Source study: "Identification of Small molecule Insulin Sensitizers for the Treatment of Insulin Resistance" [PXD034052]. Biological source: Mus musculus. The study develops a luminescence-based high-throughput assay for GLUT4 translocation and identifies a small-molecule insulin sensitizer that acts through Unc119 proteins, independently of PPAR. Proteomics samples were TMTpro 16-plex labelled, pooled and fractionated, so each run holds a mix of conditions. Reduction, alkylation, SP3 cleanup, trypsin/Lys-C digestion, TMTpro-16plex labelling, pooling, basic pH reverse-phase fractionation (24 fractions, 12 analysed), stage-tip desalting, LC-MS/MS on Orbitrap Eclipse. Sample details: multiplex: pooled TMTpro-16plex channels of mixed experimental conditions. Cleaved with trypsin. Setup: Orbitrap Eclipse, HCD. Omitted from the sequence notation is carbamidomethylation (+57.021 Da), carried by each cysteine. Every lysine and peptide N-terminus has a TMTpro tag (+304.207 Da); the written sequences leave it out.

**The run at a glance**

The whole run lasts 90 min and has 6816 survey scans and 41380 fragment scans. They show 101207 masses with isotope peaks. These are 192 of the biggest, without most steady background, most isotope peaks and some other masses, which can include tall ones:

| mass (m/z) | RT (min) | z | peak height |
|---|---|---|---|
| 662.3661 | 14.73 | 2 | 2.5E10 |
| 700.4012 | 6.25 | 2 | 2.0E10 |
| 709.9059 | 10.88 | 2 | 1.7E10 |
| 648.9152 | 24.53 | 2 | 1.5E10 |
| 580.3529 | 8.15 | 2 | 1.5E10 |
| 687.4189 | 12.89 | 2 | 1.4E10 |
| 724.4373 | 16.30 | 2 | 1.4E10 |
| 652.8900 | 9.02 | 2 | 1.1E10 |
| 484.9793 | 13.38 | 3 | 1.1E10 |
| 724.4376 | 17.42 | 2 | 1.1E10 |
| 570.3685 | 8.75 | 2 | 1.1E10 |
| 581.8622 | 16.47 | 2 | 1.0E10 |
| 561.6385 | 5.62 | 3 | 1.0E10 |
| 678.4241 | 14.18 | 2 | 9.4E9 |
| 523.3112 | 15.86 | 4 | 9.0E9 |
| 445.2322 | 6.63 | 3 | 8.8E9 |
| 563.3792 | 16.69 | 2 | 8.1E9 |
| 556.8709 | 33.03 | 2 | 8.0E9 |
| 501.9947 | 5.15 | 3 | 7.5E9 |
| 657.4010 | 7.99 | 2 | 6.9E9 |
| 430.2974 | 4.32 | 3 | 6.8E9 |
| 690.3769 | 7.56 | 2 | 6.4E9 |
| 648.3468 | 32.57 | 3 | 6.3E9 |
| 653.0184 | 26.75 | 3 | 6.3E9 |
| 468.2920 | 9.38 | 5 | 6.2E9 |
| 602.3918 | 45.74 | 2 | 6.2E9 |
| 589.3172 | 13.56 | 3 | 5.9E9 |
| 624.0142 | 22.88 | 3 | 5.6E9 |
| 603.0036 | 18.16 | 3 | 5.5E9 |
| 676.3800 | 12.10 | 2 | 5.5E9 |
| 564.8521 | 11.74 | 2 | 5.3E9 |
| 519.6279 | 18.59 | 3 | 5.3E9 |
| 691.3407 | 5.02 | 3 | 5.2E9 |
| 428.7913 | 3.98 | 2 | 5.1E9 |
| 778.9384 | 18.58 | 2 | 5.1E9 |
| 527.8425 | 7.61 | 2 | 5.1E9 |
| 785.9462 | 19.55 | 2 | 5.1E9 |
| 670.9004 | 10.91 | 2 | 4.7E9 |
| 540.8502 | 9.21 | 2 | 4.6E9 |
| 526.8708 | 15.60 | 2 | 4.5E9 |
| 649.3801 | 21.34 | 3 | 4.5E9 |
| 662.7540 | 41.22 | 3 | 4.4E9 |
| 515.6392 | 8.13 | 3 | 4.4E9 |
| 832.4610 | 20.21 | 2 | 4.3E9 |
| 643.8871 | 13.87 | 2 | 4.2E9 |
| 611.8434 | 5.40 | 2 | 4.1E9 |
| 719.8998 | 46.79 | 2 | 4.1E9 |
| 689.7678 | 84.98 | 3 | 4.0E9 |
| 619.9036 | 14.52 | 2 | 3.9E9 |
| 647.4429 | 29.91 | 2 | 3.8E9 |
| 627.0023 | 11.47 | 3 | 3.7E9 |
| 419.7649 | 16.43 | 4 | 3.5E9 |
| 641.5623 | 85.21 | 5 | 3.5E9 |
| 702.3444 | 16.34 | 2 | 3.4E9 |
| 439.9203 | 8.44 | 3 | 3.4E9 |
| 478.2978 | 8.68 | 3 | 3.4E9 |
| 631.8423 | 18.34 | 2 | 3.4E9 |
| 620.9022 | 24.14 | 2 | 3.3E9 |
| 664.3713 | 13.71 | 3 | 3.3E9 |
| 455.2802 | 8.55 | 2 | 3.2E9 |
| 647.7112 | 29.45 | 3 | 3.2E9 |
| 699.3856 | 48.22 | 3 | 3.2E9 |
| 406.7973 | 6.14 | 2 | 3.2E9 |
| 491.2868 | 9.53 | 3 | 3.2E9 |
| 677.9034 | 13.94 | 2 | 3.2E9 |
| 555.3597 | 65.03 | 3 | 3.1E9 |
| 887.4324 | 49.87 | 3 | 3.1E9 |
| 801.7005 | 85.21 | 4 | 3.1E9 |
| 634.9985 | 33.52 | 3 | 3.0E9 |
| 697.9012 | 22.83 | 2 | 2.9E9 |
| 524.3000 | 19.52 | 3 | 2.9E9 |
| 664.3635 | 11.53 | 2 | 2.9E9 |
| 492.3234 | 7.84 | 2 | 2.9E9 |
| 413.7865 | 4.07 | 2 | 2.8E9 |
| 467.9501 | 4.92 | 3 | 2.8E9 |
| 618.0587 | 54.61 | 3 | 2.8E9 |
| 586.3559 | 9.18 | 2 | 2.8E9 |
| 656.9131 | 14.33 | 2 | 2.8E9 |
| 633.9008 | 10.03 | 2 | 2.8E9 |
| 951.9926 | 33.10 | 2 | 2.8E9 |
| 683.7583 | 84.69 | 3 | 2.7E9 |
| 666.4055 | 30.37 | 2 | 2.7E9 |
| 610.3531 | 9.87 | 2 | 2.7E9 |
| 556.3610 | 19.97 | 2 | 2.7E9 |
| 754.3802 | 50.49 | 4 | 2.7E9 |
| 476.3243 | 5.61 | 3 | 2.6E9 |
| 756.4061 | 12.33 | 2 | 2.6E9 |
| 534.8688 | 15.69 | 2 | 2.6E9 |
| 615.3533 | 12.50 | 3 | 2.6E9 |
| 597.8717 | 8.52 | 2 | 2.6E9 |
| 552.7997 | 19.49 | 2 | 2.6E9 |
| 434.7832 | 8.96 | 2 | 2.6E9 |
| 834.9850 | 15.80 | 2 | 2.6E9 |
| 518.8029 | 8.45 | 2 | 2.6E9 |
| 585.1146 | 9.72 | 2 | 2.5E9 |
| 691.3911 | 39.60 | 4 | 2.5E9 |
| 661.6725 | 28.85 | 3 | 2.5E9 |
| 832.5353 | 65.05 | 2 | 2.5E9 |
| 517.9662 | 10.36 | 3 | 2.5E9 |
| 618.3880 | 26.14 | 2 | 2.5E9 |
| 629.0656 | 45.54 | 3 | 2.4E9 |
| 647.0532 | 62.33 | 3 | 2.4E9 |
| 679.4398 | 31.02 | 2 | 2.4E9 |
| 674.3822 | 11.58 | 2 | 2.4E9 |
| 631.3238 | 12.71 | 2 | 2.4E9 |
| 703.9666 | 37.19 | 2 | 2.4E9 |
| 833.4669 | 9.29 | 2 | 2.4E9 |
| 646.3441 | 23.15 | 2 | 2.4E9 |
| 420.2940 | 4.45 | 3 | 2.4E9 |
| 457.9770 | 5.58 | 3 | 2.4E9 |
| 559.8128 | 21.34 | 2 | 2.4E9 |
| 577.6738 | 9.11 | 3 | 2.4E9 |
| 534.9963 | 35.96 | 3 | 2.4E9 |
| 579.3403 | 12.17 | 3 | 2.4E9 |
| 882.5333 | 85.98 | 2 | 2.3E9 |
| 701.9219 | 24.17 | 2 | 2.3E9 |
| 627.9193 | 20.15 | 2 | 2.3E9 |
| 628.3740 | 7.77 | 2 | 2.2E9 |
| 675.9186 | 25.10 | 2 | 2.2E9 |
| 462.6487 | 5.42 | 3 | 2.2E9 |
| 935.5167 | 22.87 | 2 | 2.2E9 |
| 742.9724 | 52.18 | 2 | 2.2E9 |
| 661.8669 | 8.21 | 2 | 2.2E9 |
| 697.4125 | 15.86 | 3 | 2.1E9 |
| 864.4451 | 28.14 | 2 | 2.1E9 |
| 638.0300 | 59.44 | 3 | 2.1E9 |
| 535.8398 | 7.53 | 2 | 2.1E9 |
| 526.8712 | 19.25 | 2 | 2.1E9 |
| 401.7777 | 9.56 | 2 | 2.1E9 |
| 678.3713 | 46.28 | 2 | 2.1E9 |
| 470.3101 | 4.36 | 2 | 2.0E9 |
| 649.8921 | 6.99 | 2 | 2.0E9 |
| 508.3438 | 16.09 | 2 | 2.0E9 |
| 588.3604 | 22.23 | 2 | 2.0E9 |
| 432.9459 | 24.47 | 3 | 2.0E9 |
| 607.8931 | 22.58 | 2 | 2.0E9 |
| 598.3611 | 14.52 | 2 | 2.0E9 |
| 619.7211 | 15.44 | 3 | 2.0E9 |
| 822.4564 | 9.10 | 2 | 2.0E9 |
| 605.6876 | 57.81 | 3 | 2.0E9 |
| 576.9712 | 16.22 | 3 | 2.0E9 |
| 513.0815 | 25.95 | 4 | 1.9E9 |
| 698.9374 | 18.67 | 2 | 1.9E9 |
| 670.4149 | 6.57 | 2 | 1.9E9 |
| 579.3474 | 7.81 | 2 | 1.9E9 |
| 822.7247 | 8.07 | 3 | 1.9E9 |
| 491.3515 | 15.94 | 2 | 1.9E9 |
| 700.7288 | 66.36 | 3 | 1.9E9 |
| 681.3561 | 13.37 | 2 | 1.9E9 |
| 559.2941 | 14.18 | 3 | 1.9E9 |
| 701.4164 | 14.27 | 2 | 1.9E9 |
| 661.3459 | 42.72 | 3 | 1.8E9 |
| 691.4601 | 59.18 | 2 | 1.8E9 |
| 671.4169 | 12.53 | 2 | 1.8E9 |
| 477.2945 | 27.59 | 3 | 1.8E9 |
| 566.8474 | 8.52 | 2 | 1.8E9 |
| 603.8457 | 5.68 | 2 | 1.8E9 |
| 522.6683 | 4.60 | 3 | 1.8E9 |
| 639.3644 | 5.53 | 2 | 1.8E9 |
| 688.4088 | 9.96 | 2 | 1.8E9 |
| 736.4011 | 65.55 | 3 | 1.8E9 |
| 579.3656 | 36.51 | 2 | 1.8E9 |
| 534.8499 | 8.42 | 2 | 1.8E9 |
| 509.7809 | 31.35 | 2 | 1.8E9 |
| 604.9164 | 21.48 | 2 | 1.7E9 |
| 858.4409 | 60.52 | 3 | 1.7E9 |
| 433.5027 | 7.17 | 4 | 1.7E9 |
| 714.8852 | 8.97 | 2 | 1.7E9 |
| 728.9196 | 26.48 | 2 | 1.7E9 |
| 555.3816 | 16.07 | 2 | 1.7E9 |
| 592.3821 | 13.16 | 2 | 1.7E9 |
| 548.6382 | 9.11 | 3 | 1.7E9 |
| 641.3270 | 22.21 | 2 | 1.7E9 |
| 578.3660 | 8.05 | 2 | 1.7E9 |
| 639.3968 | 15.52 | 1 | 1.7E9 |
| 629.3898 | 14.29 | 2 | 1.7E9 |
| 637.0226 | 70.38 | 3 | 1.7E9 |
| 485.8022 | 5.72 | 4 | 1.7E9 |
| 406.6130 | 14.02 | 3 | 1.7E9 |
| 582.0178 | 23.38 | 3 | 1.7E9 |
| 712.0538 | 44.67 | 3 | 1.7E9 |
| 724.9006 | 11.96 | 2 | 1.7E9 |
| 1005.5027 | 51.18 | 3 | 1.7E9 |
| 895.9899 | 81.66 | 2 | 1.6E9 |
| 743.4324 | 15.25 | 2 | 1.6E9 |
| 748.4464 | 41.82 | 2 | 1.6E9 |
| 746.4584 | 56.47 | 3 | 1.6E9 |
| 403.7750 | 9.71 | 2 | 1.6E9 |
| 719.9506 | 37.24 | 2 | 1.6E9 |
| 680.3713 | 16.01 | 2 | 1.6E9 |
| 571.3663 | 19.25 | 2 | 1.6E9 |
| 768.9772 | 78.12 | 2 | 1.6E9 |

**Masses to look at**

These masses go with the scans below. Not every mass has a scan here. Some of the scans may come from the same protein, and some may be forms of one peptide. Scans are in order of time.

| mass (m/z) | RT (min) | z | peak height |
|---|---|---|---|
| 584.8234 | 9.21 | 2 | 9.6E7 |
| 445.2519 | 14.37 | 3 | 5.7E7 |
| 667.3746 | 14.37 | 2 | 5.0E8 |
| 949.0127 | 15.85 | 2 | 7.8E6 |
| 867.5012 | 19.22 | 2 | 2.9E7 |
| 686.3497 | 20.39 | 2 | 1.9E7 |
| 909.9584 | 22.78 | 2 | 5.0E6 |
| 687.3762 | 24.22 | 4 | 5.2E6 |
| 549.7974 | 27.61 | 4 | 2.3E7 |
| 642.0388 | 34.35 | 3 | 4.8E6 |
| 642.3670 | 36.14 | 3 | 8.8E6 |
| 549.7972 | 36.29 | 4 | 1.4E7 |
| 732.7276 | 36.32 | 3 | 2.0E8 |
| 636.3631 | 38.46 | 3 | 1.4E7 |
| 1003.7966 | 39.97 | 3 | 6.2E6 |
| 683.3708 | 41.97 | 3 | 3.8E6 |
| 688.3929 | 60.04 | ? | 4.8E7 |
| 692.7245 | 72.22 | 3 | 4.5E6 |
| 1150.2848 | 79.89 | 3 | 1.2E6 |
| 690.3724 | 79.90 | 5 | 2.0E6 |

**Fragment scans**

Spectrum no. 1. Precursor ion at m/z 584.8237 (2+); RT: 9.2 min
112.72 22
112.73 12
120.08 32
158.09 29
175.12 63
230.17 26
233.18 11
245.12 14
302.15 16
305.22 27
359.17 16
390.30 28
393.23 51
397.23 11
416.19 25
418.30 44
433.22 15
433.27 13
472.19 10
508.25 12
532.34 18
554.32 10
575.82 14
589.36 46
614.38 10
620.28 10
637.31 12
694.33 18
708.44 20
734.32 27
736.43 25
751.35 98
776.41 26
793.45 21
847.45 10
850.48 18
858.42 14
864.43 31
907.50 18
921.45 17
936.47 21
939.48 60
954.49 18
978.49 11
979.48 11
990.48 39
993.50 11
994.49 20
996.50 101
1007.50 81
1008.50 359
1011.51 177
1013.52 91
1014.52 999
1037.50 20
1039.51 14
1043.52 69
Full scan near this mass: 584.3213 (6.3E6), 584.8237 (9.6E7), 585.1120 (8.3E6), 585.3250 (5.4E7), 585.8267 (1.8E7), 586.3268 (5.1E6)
What each peak is: 175.12 is y1 +R, 433.22 is y5, 637.31 is y7 +GF, 694.33 is y8 +G, 751.35 is y9 +G, 418.30 is b1 +L, 532.34 is b3 +GG, 589.36 is b4 +G, 736.43 is b5 +F, 793.45 is b6 +G, 850.48 is b7 +G, 907.50 is b8 +G, 158.09 is y1-NH3, 245.12 is y2-NH3, 302.15 is y3-NH3, 359.17 is y4-NH3, 416.19 is y5-NH3, 620.28 is y7-NH3, 734.32 is y9-NH3, 390.30 is a1, 708.44 is a5, 575.82 is parent-H2O^2, 120.08 is imm(F), 305.22 is tag ion
Leading candidate: LGGGFGGGSR
How sure: firm
Also possible: n/a

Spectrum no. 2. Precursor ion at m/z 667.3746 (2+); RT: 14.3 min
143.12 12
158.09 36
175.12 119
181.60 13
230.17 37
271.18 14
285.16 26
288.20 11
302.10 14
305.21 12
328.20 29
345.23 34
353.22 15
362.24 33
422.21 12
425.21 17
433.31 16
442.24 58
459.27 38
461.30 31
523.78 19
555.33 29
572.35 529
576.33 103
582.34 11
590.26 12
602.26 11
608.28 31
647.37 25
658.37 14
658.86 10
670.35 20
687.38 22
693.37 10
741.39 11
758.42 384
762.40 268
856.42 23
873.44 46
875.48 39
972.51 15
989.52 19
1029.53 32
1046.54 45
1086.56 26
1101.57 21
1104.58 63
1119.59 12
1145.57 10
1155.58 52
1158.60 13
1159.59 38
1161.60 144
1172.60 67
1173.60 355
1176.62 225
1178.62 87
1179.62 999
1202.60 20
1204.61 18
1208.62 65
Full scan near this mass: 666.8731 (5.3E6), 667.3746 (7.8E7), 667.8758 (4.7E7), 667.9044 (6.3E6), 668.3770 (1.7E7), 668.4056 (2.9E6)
What each peak is: 175.12 is y1 +R, 288.20 is y2 +L, 345.23 is y3 +G, 459.27 is y4 +N, 572.35 is y5 +I, 687.38 is y6 +D, 758.42 is y7 +A, 873.44 is y8 +D, 972.51 is y9 +V, 362.24 is b1 +G, 461.30 is b2 +V, 576.33 is b3 +D, 647.37 is b4 +A, 762.40 is b5 +D, 875.48 is b6 +I, 989.52 is b7 +N, 1046.54 is b8 +G, 158.09 is y1-NH3, 271.18 is y2-NH3, 328.20 is y3-NH3, 442.24 is y4-NH3, 555.33 is y5-NH3, 670.35 is y6-NH3, 741.39 is y7-NH3, 856.42 is y8-NH3, 433.31 is a2, 658.37 is parent-H2O^2, 658.86 is parent-NH3^2, 285.16 is int. ING, 302.10 is int. DAD, 305.21 is tag ion
Leading candidate: GVDADINGLR
How sure: firm
Also possible: n/a

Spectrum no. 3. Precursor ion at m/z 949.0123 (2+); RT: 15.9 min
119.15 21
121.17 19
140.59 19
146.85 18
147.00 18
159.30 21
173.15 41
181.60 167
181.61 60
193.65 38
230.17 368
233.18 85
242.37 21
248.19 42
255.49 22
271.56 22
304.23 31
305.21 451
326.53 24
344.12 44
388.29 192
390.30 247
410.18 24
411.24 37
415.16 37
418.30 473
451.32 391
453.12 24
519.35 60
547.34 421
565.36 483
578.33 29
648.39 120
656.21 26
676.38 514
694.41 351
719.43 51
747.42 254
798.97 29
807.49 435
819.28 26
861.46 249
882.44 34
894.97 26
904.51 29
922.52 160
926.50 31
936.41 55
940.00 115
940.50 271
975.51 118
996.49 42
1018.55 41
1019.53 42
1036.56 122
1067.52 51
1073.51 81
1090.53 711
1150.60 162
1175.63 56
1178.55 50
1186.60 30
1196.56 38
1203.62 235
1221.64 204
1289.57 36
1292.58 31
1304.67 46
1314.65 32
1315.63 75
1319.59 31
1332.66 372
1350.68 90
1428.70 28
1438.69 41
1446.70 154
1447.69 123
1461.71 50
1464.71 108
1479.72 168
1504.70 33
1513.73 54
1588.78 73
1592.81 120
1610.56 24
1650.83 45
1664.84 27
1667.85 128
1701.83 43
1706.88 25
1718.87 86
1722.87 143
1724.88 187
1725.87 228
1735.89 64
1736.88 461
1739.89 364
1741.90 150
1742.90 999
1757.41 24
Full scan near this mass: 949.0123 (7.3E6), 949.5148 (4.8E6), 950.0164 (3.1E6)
What each peak is: 451.32 is y1 +K, 565.36 is y2 +N, 694.41 is y3 +E, 807.49 is y4 +L, 922.52 is y5 +D, 1036.56 is y6 +N, 1150.60 is y7 +N, 1221.64 is y8 +A, 1350.68 is y9 +E, 1479.72 is y10 +E, 418.30 is b1 +L, 547.34 is b2 +E, 676.38 is b3 +E, 747.42 is b4 +A, 861.46 is b5 +N, 975.51 is b6 +N, 1090.53 is b7 +D, 1203.62 is b8 +L, 1332.66 is b9 +E, 1446.70 is b10 +N, 904.51 is y5-H2O, 1018.55 is y6-H2O, 1019.53 is y6-NH3, 1461.71 is y10-H2O, 1073.51 is b7-NH3, 1186.60 is b8-NH3, 1314.65 is b9-H2O, 1315.63 is b9-NH3, 1428.70 is b10-H2O, 390.30 is a1, 519.35 is a2, 648.39 is a3, 719.43 is a4, 1175.63 is a8, 1304.67 is a9, 940.00 is parent-H2O^2, 940.50 is parent-NH3^2, 344.12 is int. NND, 415.16 is int. ANND, 305.21 is tag ion
Leading candidate: LEEANNDLENK
How sure: firm
Also possible: n/a

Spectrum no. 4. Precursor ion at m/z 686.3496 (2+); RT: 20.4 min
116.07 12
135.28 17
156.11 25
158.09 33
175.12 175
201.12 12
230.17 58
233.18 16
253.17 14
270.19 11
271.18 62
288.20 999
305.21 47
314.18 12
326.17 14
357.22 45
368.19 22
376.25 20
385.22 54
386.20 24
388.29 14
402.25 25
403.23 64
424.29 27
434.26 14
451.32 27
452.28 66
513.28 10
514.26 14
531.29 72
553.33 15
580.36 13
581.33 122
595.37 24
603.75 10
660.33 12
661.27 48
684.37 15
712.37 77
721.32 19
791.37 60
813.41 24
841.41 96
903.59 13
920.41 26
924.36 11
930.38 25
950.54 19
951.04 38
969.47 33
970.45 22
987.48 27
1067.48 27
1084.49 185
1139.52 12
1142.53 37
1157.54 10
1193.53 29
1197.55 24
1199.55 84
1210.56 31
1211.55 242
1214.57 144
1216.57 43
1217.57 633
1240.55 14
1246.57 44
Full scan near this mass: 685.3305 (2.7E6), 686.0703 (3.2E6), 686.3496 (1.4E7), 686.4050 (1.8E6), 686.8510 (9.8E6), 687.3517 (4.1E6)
What each peak is: 175.12 is y1 +R, 288.20 is y2 +L, 403.23 is y3 +N(deam), 531.29 is y4 +Q, 660.33 is y5 +E, 791.37 is y6 +M, 920.41 is y7 +E, 452.28 is b1 +F, 581.33 is b2 +E, 712.37 is b3 +M, 841.41 is b4 +E, 969.47 is b5 +Q, 1084.49 is b6 +N(deam), 158.09 is y1-NH3, 270.19 is y2-H2O, 271.18 is y2-NH3, 385.22 is y3-H2O, 386.20 is y3-NH3, 513.28 is y4-H2O, 514.26 is y4-NH3, 424.29 is a1, 553.33 is a2, 684.37 is a3, 813.41 is a4, 305.21 is tag ion
Leading candidate: FEMEQN(deam)LR
How sure: firm
Also possible: n/a

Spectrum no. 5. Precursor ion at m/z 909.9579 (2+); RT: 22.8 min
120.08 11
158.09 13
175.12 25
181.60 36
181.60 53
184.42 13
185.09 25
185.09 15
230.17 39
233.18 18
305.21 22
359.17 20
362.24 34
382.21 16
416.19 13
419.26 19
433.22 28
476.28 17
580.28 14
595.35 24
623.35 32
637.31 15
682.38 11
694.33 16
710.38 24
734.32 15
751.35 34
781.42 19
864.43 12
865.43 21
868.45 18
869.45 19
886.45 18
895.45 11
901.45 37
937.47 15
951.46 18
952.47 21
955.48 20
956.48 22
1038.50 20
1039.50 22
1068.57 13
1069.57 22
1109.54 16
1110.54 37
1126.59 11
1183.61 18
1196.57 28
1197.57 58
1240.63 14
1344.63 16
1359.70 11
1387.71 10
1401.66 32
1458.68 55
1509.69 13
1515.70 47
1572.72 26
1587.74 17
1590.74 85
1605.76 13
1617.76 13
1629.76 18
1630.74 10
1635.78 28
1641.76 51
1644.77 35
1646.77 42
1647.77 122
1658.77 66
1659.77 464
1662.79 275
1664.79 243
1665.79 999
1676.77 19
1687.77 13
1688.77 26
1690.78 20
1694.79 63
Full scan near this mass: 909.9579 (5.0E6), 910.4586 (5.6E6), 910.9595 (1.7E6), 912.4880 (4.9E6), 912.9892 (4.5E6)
Compared with scan 1, this peptide measures about 650.27 Da heavier. The peaks in common include scan 1's y1, y5, y7, y8 and y9. Shifted by that mass: scan 1's b1 to 1068.57 (b9 here).
What each peak is: 175.12 is y1 +R, 433.22 is y5, 580.28 is y6 +F, 637.31 is y7 +G, 694.33 is y8 +G, 751.35 is y9 +G, 864.43 is y10 +L, 951.46 is y11 +S, 1038.50 is y12 +S, 1109.54 is y13 +A, 1196.57 is y14 +S, 362.24 is b1 +G, 419.26 is b2 +G, 476.28 is b3 +G, 623.35 is b4 +F, 710.38 is b5 +S, 781.42 is b6 +A, 868.45 is b7 +S, 955.48 is b8 +S, 1068.57 is b9 +L, 158.09 is y1-NH3, 359.17 is y4-NH3, 416.19 is y5-NH3, 734.32 is y9-NH3, 937.47 is b8-H2O, 595.35 is a4, 682.38 is a5, 120.08 is imm(F), 305.21 is tag ion, 869.45 is b7 iso1, 952.47 is y11 iso1, 956.48 is b8 iso1, 1039.50 is y12 iso1
Leading candidate: GGGFSASSLGGGFGGGSR
How sure: good
Also possible: n/a

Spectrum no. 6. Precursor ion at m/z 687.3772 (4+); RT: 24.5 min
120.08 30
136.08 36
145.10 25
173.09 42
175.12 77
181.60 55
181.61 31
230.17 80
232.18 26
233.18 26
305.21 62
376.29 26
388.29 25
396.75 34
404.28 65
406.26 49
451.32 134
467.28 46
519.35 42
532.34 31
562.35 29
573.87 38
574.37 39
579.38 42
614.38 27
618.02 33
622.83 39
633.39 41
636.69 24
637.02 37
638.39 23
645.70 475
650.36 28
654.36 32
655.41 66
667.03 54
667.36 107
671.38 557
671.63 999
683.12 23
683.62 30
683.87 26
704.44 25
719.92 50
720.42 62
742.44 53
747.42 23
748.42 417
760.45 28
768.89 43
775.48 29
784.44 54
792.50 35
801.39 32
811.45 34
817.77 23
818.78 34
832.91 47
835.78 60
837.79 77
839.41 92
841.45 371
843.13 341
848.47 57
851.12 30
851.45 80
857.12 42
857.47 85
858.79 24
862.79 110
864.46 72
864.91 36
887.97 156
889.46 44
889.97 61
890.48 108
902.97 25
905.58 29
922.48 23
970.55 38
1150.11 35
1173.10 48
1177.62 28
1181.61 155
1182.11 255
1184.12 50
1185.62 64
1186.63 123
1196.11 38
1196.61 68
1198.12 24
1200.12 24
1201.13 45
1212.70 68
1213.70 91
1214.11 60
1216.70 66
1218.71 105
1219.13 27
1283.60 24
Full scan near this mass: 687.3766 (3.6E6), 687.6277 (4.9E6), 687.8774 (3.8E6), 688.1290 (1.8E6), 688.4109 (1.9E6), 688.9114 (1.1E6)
What each peak is: 175.12 is y1 +R, 792.50 is y4 +AKN, 396.75 is y4^2, 905.58 is y5 +I, 573.87 is y7^2 +QL, 638.39 is y8^2 +E, 719.92 is y9^2 +Y, 784.44 is y10^2 +E, 848.47 is y11^2 +Q, 618.02 is y12^3 +R, 667.03 is y13^3 +M(ox), 406.26 is b1 +T, 519.35 is b2 +L, 633.39 is b3 +N, 748.42 is b4 +D, 864.91 is b11^2, 704.44 is y3-NH3, 775.48 is y4-NH3, 720.42 is a4, 671.38 is parent-CH4SO^4, 683.12 is parent-NH3^4, 136.08 is imm(Y), 305.21 is tag ion, 574.37 is y7^2 iso1, 667.36 is y13^3 iso1, 671.63 is parent-CH4SO^4 iso1
Leading candidate: TLNDM(ox)RQEYEQLIAKNR
How sure: good
Also possible: n/a

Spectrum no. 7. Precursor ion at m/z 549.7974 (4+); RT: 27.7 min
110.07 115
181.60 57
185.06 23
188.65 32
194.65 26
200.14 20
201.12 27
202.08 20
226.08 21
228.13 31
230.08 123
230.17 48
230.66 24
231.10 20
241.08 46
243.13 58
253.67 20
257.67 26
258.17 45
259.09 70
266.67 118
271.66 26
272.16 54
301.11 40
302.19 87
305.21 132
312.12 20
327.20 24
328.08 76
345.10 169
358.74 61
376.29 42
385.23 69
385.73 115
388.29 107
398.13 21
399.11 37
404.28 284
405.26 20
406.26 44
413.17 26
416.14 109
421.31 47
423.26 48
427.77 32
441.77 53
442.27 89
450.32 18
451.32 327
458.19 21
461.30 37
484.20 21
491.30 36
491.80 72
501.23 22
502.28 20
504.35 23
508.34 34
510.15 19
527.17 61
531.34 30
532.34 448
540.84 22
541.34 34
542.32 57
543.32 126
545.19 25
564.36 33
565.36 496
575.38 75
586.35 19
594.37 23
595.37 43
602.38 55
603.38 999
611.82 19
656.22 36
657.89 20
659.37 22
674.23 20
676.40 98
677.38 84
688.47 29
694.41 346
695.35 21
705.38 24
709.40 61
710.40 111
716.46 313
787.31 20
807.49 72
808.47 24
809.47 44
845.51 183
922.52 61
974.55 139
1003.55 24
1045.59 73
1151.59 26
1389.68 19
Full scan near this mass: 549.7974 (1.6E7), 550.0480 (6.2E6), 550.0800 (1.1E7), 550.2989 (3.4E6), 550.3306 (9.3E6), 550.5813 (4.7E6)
Relative to scan 3, this peptide measures about 299.15 Da heavier. Shared peaks include scan 3's y1, y2, y3, y4 and y5. Moved by the same mass: scan 3's b7 to 1389.68 (b10 here).
What each peak is: 451.32 is y1 +K, 565.36 is y2 +N, 694.41 is y3 +E, 807.49 is y4 +L, 922.52 is y5 +D, 1151.59 is y7 +NN(deam), 611.82 is y8^2 +A, 404.28 is b1 +V, 532.34 is b2 +Q, 603.38 is b3 +A, 716.46 is b4 +L, 845.51 is b5 +E, 974.55 is b6 +E, 1045.59 is b7 +A, 1389.68 is b10 +NN(deam)D, 676.40 is y3-H2O, 677.38 is y3-NH3, 586.35 is b3-NH3, 376.29 is a1, 504.35 is a2, 575.38 is a3, 688.47 is a4, 202.08 is int. NN(deam)-CO, 230.08 is int. NN(deam), 231.10 is int. EE-CO, 241.08 is int. EE-H2O, 243.13 is int. LE, 259.09 is int. EE, 301.11 is int. ANN(deam), 345.10 is int. NN(deam)D, 416.14 is int. ANN(deam)D, 458.19 is int. NN(deam)DL, 305.21 is tag ion
Leading candidate: VQALEEANN(deam)DLENK
How sure: tentative
Also possible: VQALEEAN(deam)NDLENK [tentative]
The doubt is over which residue is modified.

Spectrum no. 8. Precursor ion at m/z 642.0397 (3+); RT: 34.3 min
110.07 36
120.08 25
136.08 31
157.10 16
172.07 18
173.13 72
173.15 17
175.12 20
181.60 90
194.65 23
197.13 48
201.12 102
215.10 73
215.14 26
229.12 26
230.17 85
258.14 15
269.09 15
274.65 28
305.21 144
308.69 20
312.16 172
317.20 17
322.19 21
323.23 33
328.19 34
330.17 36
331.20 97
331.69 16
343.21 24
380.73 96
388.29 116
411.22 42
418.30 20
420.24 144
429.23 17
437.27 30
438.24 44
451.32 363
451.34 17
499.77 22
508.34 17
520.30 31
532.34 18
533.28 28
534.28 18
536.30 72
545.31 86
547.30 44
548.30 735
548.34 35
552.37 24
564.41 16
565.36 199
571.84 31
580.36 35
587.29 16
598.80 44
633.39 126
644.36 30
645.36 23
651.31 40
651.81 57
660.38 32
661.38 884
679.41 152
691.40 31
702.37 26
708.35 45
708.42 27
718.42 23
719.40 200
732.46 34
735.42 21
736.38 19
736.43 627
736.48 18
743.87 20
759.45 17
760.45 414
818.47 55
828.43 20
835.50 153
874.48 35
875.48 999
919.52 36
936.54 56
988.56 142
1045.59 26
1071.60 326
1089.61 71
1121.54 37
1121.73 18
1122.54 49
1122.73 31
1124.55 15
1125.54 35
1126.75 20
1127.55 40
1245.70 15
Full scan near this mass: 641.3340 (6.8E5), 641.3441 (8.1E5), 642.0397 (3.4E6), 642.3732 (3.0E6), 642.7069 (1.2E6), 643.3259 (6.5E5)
What each peak is: 451.32 is y1 +K, 565.36 is y2 +N, 679.41 is y3 +N, 736.43 is y4 +G, 835.50 is y5 +V, 936.54 is y6 +T, 420.24 is b1 +D, 548.30 is b2 +Q, 661.38 is b3 +I, 760.45 is b4 +V, 875.48 is b5 +D, 988.56 is b6 +L, 1089.61 is b7 +T, 1245.70 is b9 +VG, 548.34 is y2-NH3, 331.69 is y3-NH3^2, 718.42 is y4-H2O, 719.40 is y4-NH3, 818.47 is y5-NH3, 919.52 is y6-NH3, 644.36 is b3-NH3, 1071.60 is b7-H2O, 520.30 is a2, 633.39 is a3, 732.46 is a4, 157.10 is int. VG, 172.07 is int. GN, 173.13 is int. TV-CO, 197.13 is int. LT-H2O, 201.12 is int. TV, 215.10 is int. VD, 215.14 is int. LT, 229.12 is int. DL, 258.14 is int. TVG, 312.16 is int. DLT-H2O, 328.19 is int. IVD, 330.17 is int. DLT, 429.23 is int. VDLT, 305.21 is tag ion
Leading candidate: DQIVDLTVGNNK
How sure: firm
Also possible: n/a

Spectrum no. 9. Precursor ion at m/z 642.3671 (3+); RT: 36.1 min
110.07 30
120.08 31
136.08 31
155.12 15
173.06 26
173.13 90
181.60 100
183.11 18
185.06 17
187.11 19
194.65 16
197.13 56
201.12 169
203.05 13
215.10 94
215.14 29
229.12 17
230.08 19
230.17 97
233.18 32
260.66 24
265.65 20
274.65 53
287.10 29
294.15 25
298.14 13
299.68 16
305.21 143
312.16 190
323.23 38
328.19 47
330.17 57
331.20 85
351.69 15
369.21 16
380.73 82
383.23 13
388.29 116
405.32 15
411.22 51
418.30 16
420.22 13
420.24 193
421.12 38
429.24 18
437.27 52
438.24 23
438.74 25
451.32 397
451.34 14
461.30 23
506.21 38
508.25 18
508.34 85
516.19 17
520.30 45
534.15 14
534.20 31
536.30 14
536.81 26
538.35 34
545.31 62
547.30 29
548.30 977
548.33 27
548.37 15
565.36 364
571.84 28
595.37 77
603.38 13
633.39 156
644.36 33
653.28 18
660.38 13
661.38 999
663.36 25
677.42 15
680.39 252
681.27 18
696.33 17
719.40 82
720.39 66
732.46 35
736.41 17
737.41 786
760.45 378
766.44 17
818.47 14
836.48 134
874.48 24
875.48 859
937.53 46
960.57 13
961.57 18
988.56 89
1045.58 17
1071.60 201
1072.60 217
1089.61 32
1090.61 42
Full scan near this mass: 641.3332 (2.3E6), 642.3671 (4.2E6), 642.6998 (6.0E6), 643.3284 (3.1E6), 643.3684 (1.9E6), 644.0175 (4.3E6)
Compared with scan 8, the neutral mass is about 0.98 Da heavier. Recurring here: scan 8's b2, b3, b4, b5, b6, b7, y1 and y2. Shifted by that mass: scan 8's y3 to 680.39, y4 to 737.41, y5 to 836.48, y6 to 937.53.
What each peak is: 451.32 is y1 +K, 565.36 is y2 +N, 680.39 is y3 +N(deam), 737.41 is y4 +G, 369.21 is y4^2, 836.48 is y5 +V, 937.53 is y6 +T, 420.24 is b1 +D, 548.30 is b2 +Q, 661.38 is b3 +I, 760.45 is b4 +V, 875.48 is b5 +D, 988.56 is b6 +L, 1089.61 is b7 +T, 548.33 is y2-NH3, 663.36 is y3-NH3, 719.40 is y4-H2O, 720.39 is y4-NH3, 644.36 is b3-NH3, 1071.60 is b7-H2O, 520.30 is a2, 633.39 is a3, 732.46 is a4, 960.57 is a6, 173.06 is int. GN(deam), 173.13 is int. TV-CO, 183.11 is int. TV-H2O, 187.11 is int. VD-CO, 197.13 is int. LT-H2O, 201.12 is int. TV, 215.10 is int. VD, 215.14 is int. LT, 229.12 is int. DL, 230.08 is int. N(deam)N, 287.10 is int. GN(deam)N, 312.16 is int. DLT-H2O, 328.19 is int. IVD, 330.17 is int. DLT, 429.24 is int. VDLT, 305.21 is tag ion, 1072.60 is b7-H2O iso1, 1090.61 is b7 iso1
Leading candidate: DQIVDLTVGN(deam)NK
How sure: firm
Also possible: n/a

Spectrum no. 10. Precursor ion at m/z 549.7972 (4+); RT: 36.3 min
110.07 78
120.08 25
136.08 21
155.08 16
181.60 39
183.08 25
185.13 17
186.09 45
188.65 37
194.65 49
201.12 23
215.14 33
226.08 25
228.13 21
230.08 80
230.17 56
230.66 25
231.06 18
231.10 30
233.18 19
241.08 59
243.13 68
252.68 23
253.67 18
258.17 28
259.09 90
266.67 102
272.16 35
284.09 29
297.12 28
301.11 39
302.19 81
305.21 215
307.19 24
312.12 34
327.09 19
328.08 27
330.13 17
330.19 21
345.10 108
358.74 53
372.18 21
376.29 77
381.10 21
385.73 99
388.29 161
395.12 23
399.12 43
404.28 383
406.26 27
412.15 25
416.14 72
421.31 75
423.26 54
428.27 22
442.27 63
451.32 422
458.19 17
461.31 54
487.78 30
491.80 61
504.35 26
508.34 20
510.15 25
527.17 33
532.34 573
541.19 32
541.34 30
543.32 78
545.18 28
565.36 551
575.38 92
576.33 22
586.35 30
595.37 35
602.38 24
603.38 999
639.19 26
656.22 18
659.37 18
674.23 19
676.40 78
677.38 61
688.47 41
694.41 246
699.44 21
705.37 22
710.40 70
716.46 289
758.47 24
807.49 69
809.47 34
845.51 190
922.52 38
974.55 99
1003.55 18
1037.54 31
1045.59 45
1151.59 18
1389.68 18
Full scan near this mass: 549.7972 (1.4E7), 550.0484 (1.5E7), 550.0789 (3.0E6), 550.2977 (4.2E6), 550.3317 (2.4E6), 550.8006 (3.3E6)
Against scan 3, the neutral mass is about 299.15 Da heavier. The peaks in common include scan 3's y1, y2, y3, y4 and y5. Moved by the same mass: scan 3's b7 to 1389.68 (b10 here).
What each peak is: 451.32 is y1 +K, 565.36 is y2 +N, 694.41 is y3 +E, 807.49 is y4 +L, 922.52 is y5 +D, 1037.54 is y6 +N(deam), 1151.59 is y7 +N, 404.28 is b1 +V, 532.34 is b2 +Q, 603.38 is b3 +A, 716.46 is b4 +L, 845.51 is b5 +E, 974.55 is b6 +E, 1045.59 is b7 +A, 1389.68 is b10 +NN(deam)D, 676.40 is y3-H2O, 677.38 is y3-NH3, 586.35 is b3-NH3, 699.44 is b4-NH3, 376.29 is a1, 504.35 is a2, 575.38 is a3, 688.47 is a4, 185.13 is int. AL, 186.09 is int. AN, 215.14 is int. LE-CO, 230.08 is int. NN(deam), 231.06 is int. N(deam)D, 231.10 is int. EE-CO, 241.08 is int. EE-H2O, 243.13 is int. LE, 259.09 is int. EE, 301.11 is int. ANN(deam), 312.12 is int. EEA-H2O, 330.13 is int. EEA, 345.10 is int. NN(deam)D, 372.18 is int. LEE, 416.14 is int. ANN(deam)D, 458.19 is int. NN(deam)DL, 305.21 is tag ion
Leading candidate: VQALEEANN(deam)DLENK
How sure: good
Also possible: VQALEEAN(deam)NDLENK [speculative]
The doubt is over which residue is modified.

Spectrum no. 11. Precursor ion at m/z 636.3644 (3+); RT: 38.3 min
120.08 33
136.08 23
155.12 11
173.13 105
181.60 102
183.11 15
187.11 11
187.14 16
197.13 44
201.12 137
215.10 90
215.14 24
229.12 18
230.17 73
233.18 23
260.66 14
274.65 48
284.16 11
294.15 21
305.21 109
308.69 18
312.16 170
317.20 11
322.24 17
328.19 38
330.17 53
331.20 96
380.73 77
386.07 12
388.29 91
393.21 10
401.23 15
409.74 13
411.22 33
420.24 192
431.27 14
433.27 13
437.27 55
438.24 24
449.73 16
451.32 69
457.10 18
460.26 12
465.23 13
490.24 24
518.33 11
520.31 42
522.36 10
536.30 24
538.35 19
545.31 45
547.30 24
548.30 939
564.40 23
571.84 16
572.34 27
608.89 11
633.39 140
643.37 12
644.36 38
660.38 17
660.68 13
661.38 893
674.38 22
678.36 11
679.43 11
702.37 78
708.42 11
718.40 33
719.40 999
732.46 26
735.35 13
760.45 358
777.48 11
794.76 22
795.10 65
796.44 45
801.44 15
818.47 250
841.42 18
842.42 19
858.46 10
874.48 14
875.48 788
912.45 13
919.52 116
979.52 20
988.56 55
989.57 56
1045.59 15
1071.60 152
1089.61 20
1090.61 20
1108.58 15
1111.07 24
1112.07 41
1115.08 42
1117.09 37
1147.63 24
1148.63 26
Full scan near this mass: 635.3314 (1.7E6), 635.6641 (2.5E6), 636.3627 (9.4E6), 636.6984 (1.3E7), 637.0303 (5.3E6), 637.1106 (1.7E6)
What each peak is: 451.32 is y1 +K, 719.40 is y4 +GNN(-nh3), 818.47 is y5 +V, 409.74 is y5^2, 919.52 is y6 +T, 460.26 is y6^2, 1147.63 is y8 +DL, 420.24 is b1 +D, 548.30 is b2 +Q, 661.38 is b3 +I, 760.45 is b4 +V, 875.48 is b5 +D, 988.56 is b6 +L, 1089.61 is b7 +T, 702.37 is y4-NH3, 801.44 is y5-NH3, 401.23 is y5-NH3^2, 643.37 is b3-H2O, 644.36 is b3-NH3, 858.46 is b5-NH3, 1071.60 is b7-H2O, 520.31 is a2, 633.39 is a3, 732.46 is a4, 173.13 is int. TV-CO, 183.11 is int. TV-H2O, 187.11 is int. VD-CO, 187.14 is int. LT-CO, 197.13 is int. LT-H2O, 201.12 is int. TV, 215.10 is int. VD, 215.14 is int. LT, 229.12 is int. DL, 312.16 is int. DLT-H2O, 328.19 is int. IVD, 330.17 is int. DLT, 305.21 is tag ion, 989.57 is b6 iso1, 1090.61 is b7 iso1, 1148.63 is y8 iso1
Leading candidate: DQIVDLTVGNN(-nh3)K
How sure: speculative
Also possible: DQIVDLTVGN(-nh3)NK [speculative]
The doubt is over which residue is modified.

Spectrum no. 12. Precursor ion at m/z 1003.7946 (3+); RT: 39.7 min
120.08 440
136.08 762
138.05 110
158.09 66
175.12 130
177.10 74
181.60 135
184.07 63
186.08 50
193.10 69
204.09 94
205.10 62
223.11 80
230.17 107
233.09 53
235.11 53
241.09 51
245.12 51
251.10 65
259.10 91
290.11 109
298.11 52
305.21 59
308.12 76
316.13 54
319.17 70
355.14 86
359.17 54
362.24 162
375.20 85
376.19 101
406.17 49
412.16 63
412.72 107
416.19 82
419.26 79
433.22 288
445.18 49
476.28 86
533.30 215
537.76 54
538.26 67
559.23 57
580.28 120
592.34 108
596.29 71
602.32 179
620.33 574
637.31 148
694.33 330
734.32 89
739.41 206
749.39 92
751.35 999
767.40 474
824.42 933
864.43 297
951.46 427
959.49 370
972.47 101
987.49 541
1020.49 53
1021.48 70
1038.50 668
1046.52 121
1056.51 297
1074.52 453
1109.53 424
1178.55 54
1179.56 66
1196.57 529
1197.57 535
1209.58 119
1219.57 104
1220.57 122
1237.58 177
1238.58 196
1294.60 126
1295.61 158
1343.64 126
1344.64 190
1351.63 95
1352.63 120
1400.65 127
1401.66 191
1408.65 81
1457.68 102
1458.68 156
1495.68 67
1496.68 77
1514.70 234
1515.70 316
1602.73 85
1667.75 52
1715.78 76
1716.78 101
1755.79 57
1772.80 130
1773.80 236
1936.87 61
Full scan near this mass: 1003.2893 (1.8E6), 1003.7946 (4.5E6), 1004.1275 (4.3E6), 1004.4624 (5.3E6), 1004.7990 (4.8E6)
Against scan 5, this peptide measures about 1190.46 Da heavier. Shared peaks include scan 5's y7, y8, y9, y10, y11, y12, y13 and y14.
What each peak is: 175.12 is y1 +R, 319.17 is y3 +GS, 376.19 is y4 +G, 433.22 is y5 +G, 580.28 is y6 +F, 637.31 is y7 +G, 694.33 is y8 +G, 751.35 is y9 +G, 864.43 is y10 +L, 951.46 is y11 +S, 1038.50 is y12 +S, 1109.53 is y13 +A, 1196.57 is y14 +S, 1343.64 is y15 +F, 1400.65 is y16 +G, 1457.68 is y17 +G, 1514.70 is y18 +G, 1715.78 is y21 +GGS, 1772.80 is y22 +G, 362.24 is b1 +G, 419.26 is b2 +G, 476.28 is b3 +G, 533.30 is b4 +G, 620.33 is b5 +S, 767.40 is b6 +F, 824.42 is b7 +G, 987.49 is b8 +Y, 1074.52 is b9 +S, 1237.58 is b10 +Y, 1294.60 is b11 +G, 1351.63 is b12 +G, 1408.65 is b13 +G, 1495.68 is b14 +S, 158.09 is y1-NH3, 245.12 is y2-NH3, 359.17 is y4-NH3, 416.19 is y5-NH3, 734.32 is y9-NH3, 1020.49 is y12-H2O, 1021.48 is y12-NH3, 1178.55 is y14-H2O, 1496.68 is y18-H2O, 602.32 is b5-H2O, 749.39 is b6-H2O, 1056.51 is b9-H2O, 1219.57 is b10-H2O, 592.34 is a5, 739.41 is a6, 959.49 is a8, 1046.52 is a9, 1209.58 is a10, 177.10 is int. FG-CO, 205.10 is int. FG, 223.11 is int. YS-CO, 233.09 is int. YS-H2O, 235.11 is int. SF, 251.10 is int. YS, 259.10 is int. GGGS, 290.11 is int. GYS-H2O, 308.12 is int. GYS, 120.08 is imm(F), 136.08 is imm(Y), 305.21 is tag ion, 1179.56 is y14-H2O iso1, 1197.57 is y14 iso1, 1220.57 is b10-H2O iso1, 1238.58 is b10 iso1, 1295.61 is b11 iso1, 1344.64 is y15 iso1, 1352.63 is b12 iso1, 1401.66 is y16 iso1, 1458.68 is y17 iso1, 1515.70 is y18 iso1, 1716.78 is y21 iso1, 1773.80 is y22 iso1
Leading candidate: GGGGSFGYSYGGGSGGGFSASSLGGGFGGGSR
How sure: firm
Also possible: n/a

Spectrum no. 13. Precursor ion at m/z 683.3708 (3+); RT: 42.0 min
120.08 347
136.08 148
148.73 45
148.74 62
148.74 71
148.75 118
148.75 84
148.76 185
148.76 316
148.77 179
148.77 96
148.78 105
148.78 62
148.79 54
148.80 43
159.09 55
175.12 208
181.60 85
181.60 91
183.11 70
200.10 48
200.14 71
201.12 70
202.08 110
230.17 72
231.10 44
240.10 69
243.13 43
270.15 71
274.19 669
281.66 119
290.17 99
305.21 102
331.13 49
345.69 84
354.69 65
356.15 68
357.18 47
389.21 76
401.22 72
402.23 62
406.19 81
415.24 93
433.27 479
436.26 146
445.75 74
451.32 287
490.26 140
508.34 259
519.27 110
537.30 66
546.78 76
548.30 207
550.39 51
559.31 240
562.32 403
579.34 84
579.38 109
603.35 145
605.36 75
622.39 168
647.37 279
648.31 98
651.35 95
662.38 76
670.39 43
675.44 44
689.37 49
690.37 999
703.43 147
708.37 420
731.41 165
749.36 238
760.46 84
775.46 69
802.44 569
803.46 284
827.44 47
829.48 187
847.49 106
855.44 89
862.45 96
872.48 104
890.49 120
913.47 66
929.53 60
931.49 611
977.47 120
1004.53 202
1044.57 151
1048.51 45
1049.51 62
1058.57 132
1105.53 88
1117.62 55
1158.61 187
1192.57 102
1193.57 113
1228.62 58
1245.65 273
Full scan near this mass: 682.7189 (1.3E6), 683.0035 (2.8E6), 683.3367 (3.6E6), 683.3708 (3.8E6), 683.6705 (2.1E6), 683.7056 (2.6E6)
What each peak is: 175.12 is y1 +R, 274.19 is y2 +V, 389.21 is y3 +D, 490.26 is y4 +T, 603.35 is y5 +I, 731.41 is y6 +Q, 802.44 is y7 +A, 931.49 is y8 +E, 1044.57 is y9 +L, 1158.61 is y10 +N, 1245.65 is y11 +S, 433.27 is b1 +Q, 562.32 is b2 +E, 690.37 is b3 +Q, 803.46 is b4 +I, 890.49 is b5 +S, 1004.53 is b6 +N, 1117.62 is b7 +L, 913.47 is y8-H2O, 1228.62 is y11-NH3, 872.48 is b5-H2O, 662.38 is a3, 775.46 is a4, 183.11 is int. IS-H2O, 200.10 is int. AQ, 201.12 is int. IS, 202.08 is int. SN, 243.13 is int. LE, 357.18 is int. NLE, 305.21 is tag ion
Leading candidate: QEQISNLEAQITDVR
How sure: firm
Also possible: n/a

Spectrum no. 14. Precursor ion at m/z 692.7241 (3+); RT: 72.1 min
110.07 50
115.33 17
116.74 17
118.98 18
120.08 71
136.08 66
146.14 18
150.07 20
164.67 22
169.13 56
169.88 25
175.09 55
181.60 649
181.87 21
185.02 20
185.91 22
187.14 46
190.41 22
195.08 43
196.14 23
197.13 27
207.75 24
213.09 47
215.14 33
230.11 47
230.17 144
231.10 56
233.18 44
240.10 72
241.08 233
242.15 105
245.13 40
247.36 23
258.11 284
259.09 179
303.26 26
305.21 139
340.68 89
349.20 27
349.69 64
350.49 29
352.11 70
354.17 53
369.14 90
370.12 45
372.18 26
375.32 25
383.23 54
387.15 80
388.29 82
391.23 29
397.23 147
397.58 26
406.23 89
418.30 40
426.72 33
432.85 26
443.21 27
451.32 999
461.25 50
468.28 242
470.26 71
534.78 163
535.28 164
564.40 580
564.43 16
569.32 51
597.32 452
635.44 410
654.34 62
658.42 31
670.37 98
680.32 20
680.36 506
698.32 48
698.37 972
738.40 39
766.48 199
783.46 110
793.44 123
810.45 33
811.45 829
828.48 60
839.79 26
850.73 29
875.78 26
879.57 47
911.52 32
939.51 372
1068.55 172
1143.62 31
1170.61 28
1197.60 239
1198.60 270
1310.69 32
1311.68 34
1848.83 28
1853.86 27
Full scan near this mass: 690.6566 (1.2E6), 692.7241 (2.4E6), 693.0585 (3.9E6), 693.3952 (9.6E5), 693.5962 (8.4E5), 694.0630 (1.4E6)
What each peak is: 451.32 is y1 +K, 564.40 is y2 +L, 635.44 is y3 +A, 766.48 is y4 +M, 879.57 is y5 +L, 569.32 is y7^2 +EE, 468.28 is b1 +Y, 597.32 is b2 +E, 698.37 is b3 +T, 811.45 is b4 +L, 939.51 is b5 +Q, 1068.55 is b6 +E, 1197.60 is b7 +E, 1310.69 is b8 +L, 680.36 is b3-H2O, 793.44 is b4-H2O, 670.37 is a3, 783.46 is a4, 911.52 is a5, 187.14 is int. TL-CO, 197.13 is int. TL-H2O, 213.09 is int. ET-H2O, 215.14 is int. TL, 230.11 is int. QE-CO, 231.10 is int. ET, 240.10 is int. QE-H2O, 241.08 is int. EE-H2O, 242.15 is int. LQ, 245.13 is int. LM, 258.11 is int. QE, 259.09 is int. EE, 354.17 is int. EEL-H2O, 369.14 is int. QEE-H2O, 372.18 is int. EEL, 387.15 is int. QEE, 136.08 is imm(Y), 305.21 is tag ion, 1198.60 is b7 iso1, 1311.68 is b8 iso1
Leading candidate: YETLQEELMALK
How sure: firm
Also possible: n/a

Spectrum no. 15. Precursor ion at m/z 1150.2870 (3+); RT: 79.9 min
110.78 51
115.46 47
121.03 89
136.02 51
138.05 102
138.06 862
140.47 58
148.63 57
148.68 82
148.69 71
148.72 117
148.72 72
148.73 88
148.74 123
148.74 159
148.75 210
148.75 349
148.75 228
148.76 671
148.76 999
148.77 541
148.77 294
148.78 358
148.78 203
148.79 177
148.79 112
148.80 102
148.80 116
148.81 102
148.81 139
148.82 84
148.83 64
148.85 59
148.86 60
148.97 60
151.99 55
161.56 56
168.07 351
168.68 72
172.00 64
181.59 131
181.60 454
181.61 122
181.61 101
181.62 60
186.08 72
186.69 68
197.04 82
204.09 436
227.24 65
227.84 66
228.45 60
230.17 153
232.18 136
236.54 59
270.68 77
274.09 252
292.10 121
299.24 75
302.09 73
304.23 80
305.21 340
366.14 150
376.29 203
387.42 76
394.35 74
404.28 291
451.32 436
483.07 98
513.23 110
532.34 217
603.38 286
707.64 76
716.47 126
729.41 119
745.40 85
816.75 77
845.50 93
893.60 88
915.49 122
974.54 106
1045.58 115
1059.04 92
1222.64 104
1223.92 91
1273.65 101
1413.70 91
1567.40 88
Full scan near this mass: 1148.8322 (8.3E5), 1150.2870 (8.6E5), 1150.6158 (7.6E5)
What each peak is: 451.32 is y1 +K, 729.41 is y3 +YD, 915.49 is y4 +W, 404.28 is b1 +V, 532.34 is b2 +Q, 603.38 is b3 +A, 716.47 is b4 +L, 845.50 is b5 +E, 974.54 is b6 +E, 1045.58 is b7 +A, 376.29 is a1, 305.21 is tag ion
Leading candidate: VQALEEANNDLENKIQDWYDK selected as M+1
How sure: good
Also possible: n/a

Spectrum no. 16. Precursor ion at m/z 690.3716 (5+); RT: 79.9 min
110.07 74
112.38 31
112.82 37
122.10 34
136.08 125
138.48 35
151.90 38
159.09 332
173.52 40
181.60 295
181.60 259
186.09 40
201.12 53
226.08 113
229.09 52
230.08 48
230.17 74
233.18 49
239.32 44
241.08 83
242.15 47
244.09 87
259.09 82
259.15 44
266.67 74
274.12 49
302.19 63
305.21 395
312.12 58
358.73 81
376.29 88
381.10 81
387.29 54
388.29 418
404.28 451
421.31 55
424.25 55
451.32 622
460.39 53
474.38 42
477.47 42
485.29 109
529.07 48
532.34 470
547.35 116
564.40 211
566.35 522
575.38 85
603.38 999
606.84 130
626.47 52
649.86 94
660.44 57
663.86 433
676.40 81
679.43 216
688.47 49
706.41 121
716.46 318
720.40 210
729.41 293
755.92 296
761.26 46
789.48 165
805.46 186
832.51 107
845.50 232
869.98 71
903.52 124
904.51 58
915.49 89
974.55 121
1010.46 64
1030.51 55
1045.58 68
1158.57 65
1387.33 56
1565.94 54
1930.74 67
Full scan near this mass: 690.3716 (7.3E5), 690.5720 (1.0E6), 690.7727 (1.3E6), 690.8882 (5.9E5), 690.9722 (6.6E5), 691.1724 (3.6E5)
Compared with scan 10, the neutral mass is about 1251.66 Da heavier. Recurring here: scan 10's b1, b2, b3, b4, b5, b6, b7 and y1.
What each peak is: 451.32 is y1 +K, 566.35 is y2 +D, 729.41 is y3 +Y, 915.49 is y4 +W, 1030.51 is y5 +D, 1158.57 is y6 +Q, 404.28 is b1 +V, 532.34 is b2 +Q, 603.38 is b3 +A, 716.46 is b4 +L, 845.50 is b5 +E, 974.55 is b6 +E, 1045.58 is b7 +A, 376.29 is a1, 575.38 is a3, 688.47 is a4, 186.09 is int. AN, 226.08 is int. EN-H2O, 229.09 is int. NN, 230.08 is int. ND, 241.08 is int. EE-H2O, 242.15 is int. IQ, 244.09 is int. EN, 259.09 is int. EE, 547.35 is int. NK, 660.44 is int. NKI, 676.40 is int. ENK, 789.48 is int. LENK, 136.08 is imm(Y), 159.09 is imm(W), 305.21 is tag ion
Leading candidate: VQALEEANNDLENKIQDWYDK
How sure: firm
Also possible: n/a

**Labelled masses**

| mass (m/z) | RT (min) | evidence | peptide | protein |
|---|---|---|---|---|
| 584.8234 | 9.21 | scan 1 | LGGGFGGGSR | KRT9 of Homo sapiens (or a close relative), a contaminant |
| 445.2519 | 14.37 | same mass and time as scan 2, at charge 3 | GVDADINGLR | KRT9 of Homo sapiens (or a close relative), a contaminant |
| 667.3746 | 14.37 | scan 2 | GVDADINGLR | KRT9 of Homo sapiens (or a close relative), a contaminant |
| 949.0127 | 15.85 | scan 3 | LEEANNDLENK | KRT9 of Homo sapiens (or a close relative), a contaminant |
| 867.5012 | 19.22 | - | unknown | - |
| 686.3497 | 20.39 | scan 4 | FEMEQN(deam)LR | KRT9 of Homo sapiens (or a close relative), a contaminant |
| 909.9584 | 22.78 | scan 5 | GGGFSASSLGGGFGGGSR | KRT9 of Homo sapiens (or a close relative), a contaminant |
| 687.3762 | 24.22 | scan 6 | TLNDM(ox)RQEYEQLIAKNR | KRT9 of Homo sapiens (or a close relative), a contaminant |
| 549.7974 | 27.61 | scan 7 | VQALEEANN(deam)DLENK (site uncertain) | KRT9 of Homo sapiens (or a close relative), a contaminant |
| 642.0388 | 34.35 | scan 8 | DQIVDLTVGNNK | KRT9 of Homo sapiens (or a close relative), a contaminant |
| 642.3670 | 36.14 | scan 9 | DQIVDLTVGN(deam)NK | KRT9 of Homo sapiens (or a close relative), a contaminant |
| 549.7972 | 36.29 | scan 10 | VQALEEANN(deam)DLENK (site uncertain) | KRT9 of Homo sapiens (or a close relative), a contaminant |
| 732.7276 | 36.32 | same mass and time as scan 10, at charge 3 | VQALEEANN(deam)DLENK (site uncertain) | KRT9 of Homo sapiens (or a close relative), a contaminant |
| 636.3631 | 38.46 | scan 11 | DQIVDLTVGNN(-nh3)K (only a guess) | KRT9 of Homo sapiens (or a close relative), a contaminant, if the peptide is right |
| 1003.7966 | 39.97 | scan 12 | GGGGSFGYSYGGGSGGGFSASSLGGGFGGGSR | KRT9 of Homo sapiens (or a close relative), a contaminant |
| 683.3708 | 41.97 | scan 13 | QEQISNLEAQITDVR | KRT9 of Homo sapiens (or a close relative), a contaminant |
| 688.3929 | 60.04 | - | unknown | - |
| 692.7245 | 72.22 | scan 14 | YETLQEELMALK | KRT9 of Homo sapiens (or a close relative), a contaminant |
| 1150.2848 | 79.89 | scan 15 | VQALEEANNDLENKIQDWYDK selected as M+1 | KRT9 of Homo sapiens (or a close relative), a contaminant |
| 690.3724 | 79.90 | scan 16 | VQALEEANNDLENKIQDWYDK | KRT9 of Homo sapiens (or a close relative), a contaminant |

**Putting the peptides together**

- Scans 1, 2, 3, 4, 5, 6, 7, 8, 9, 10, 12, 13, 14, 15 and 16: 12 peptides of Keratin, type I cytoskeletal 9 (KRT9, P35527, Homo sapiens), a common contaminant. These scans cover residues 64-95, 171-191, 213-224, 243-250, 252-261, 278-289, 322-338 and 413-427 of its 623 residues. Scan 11 may belong here too.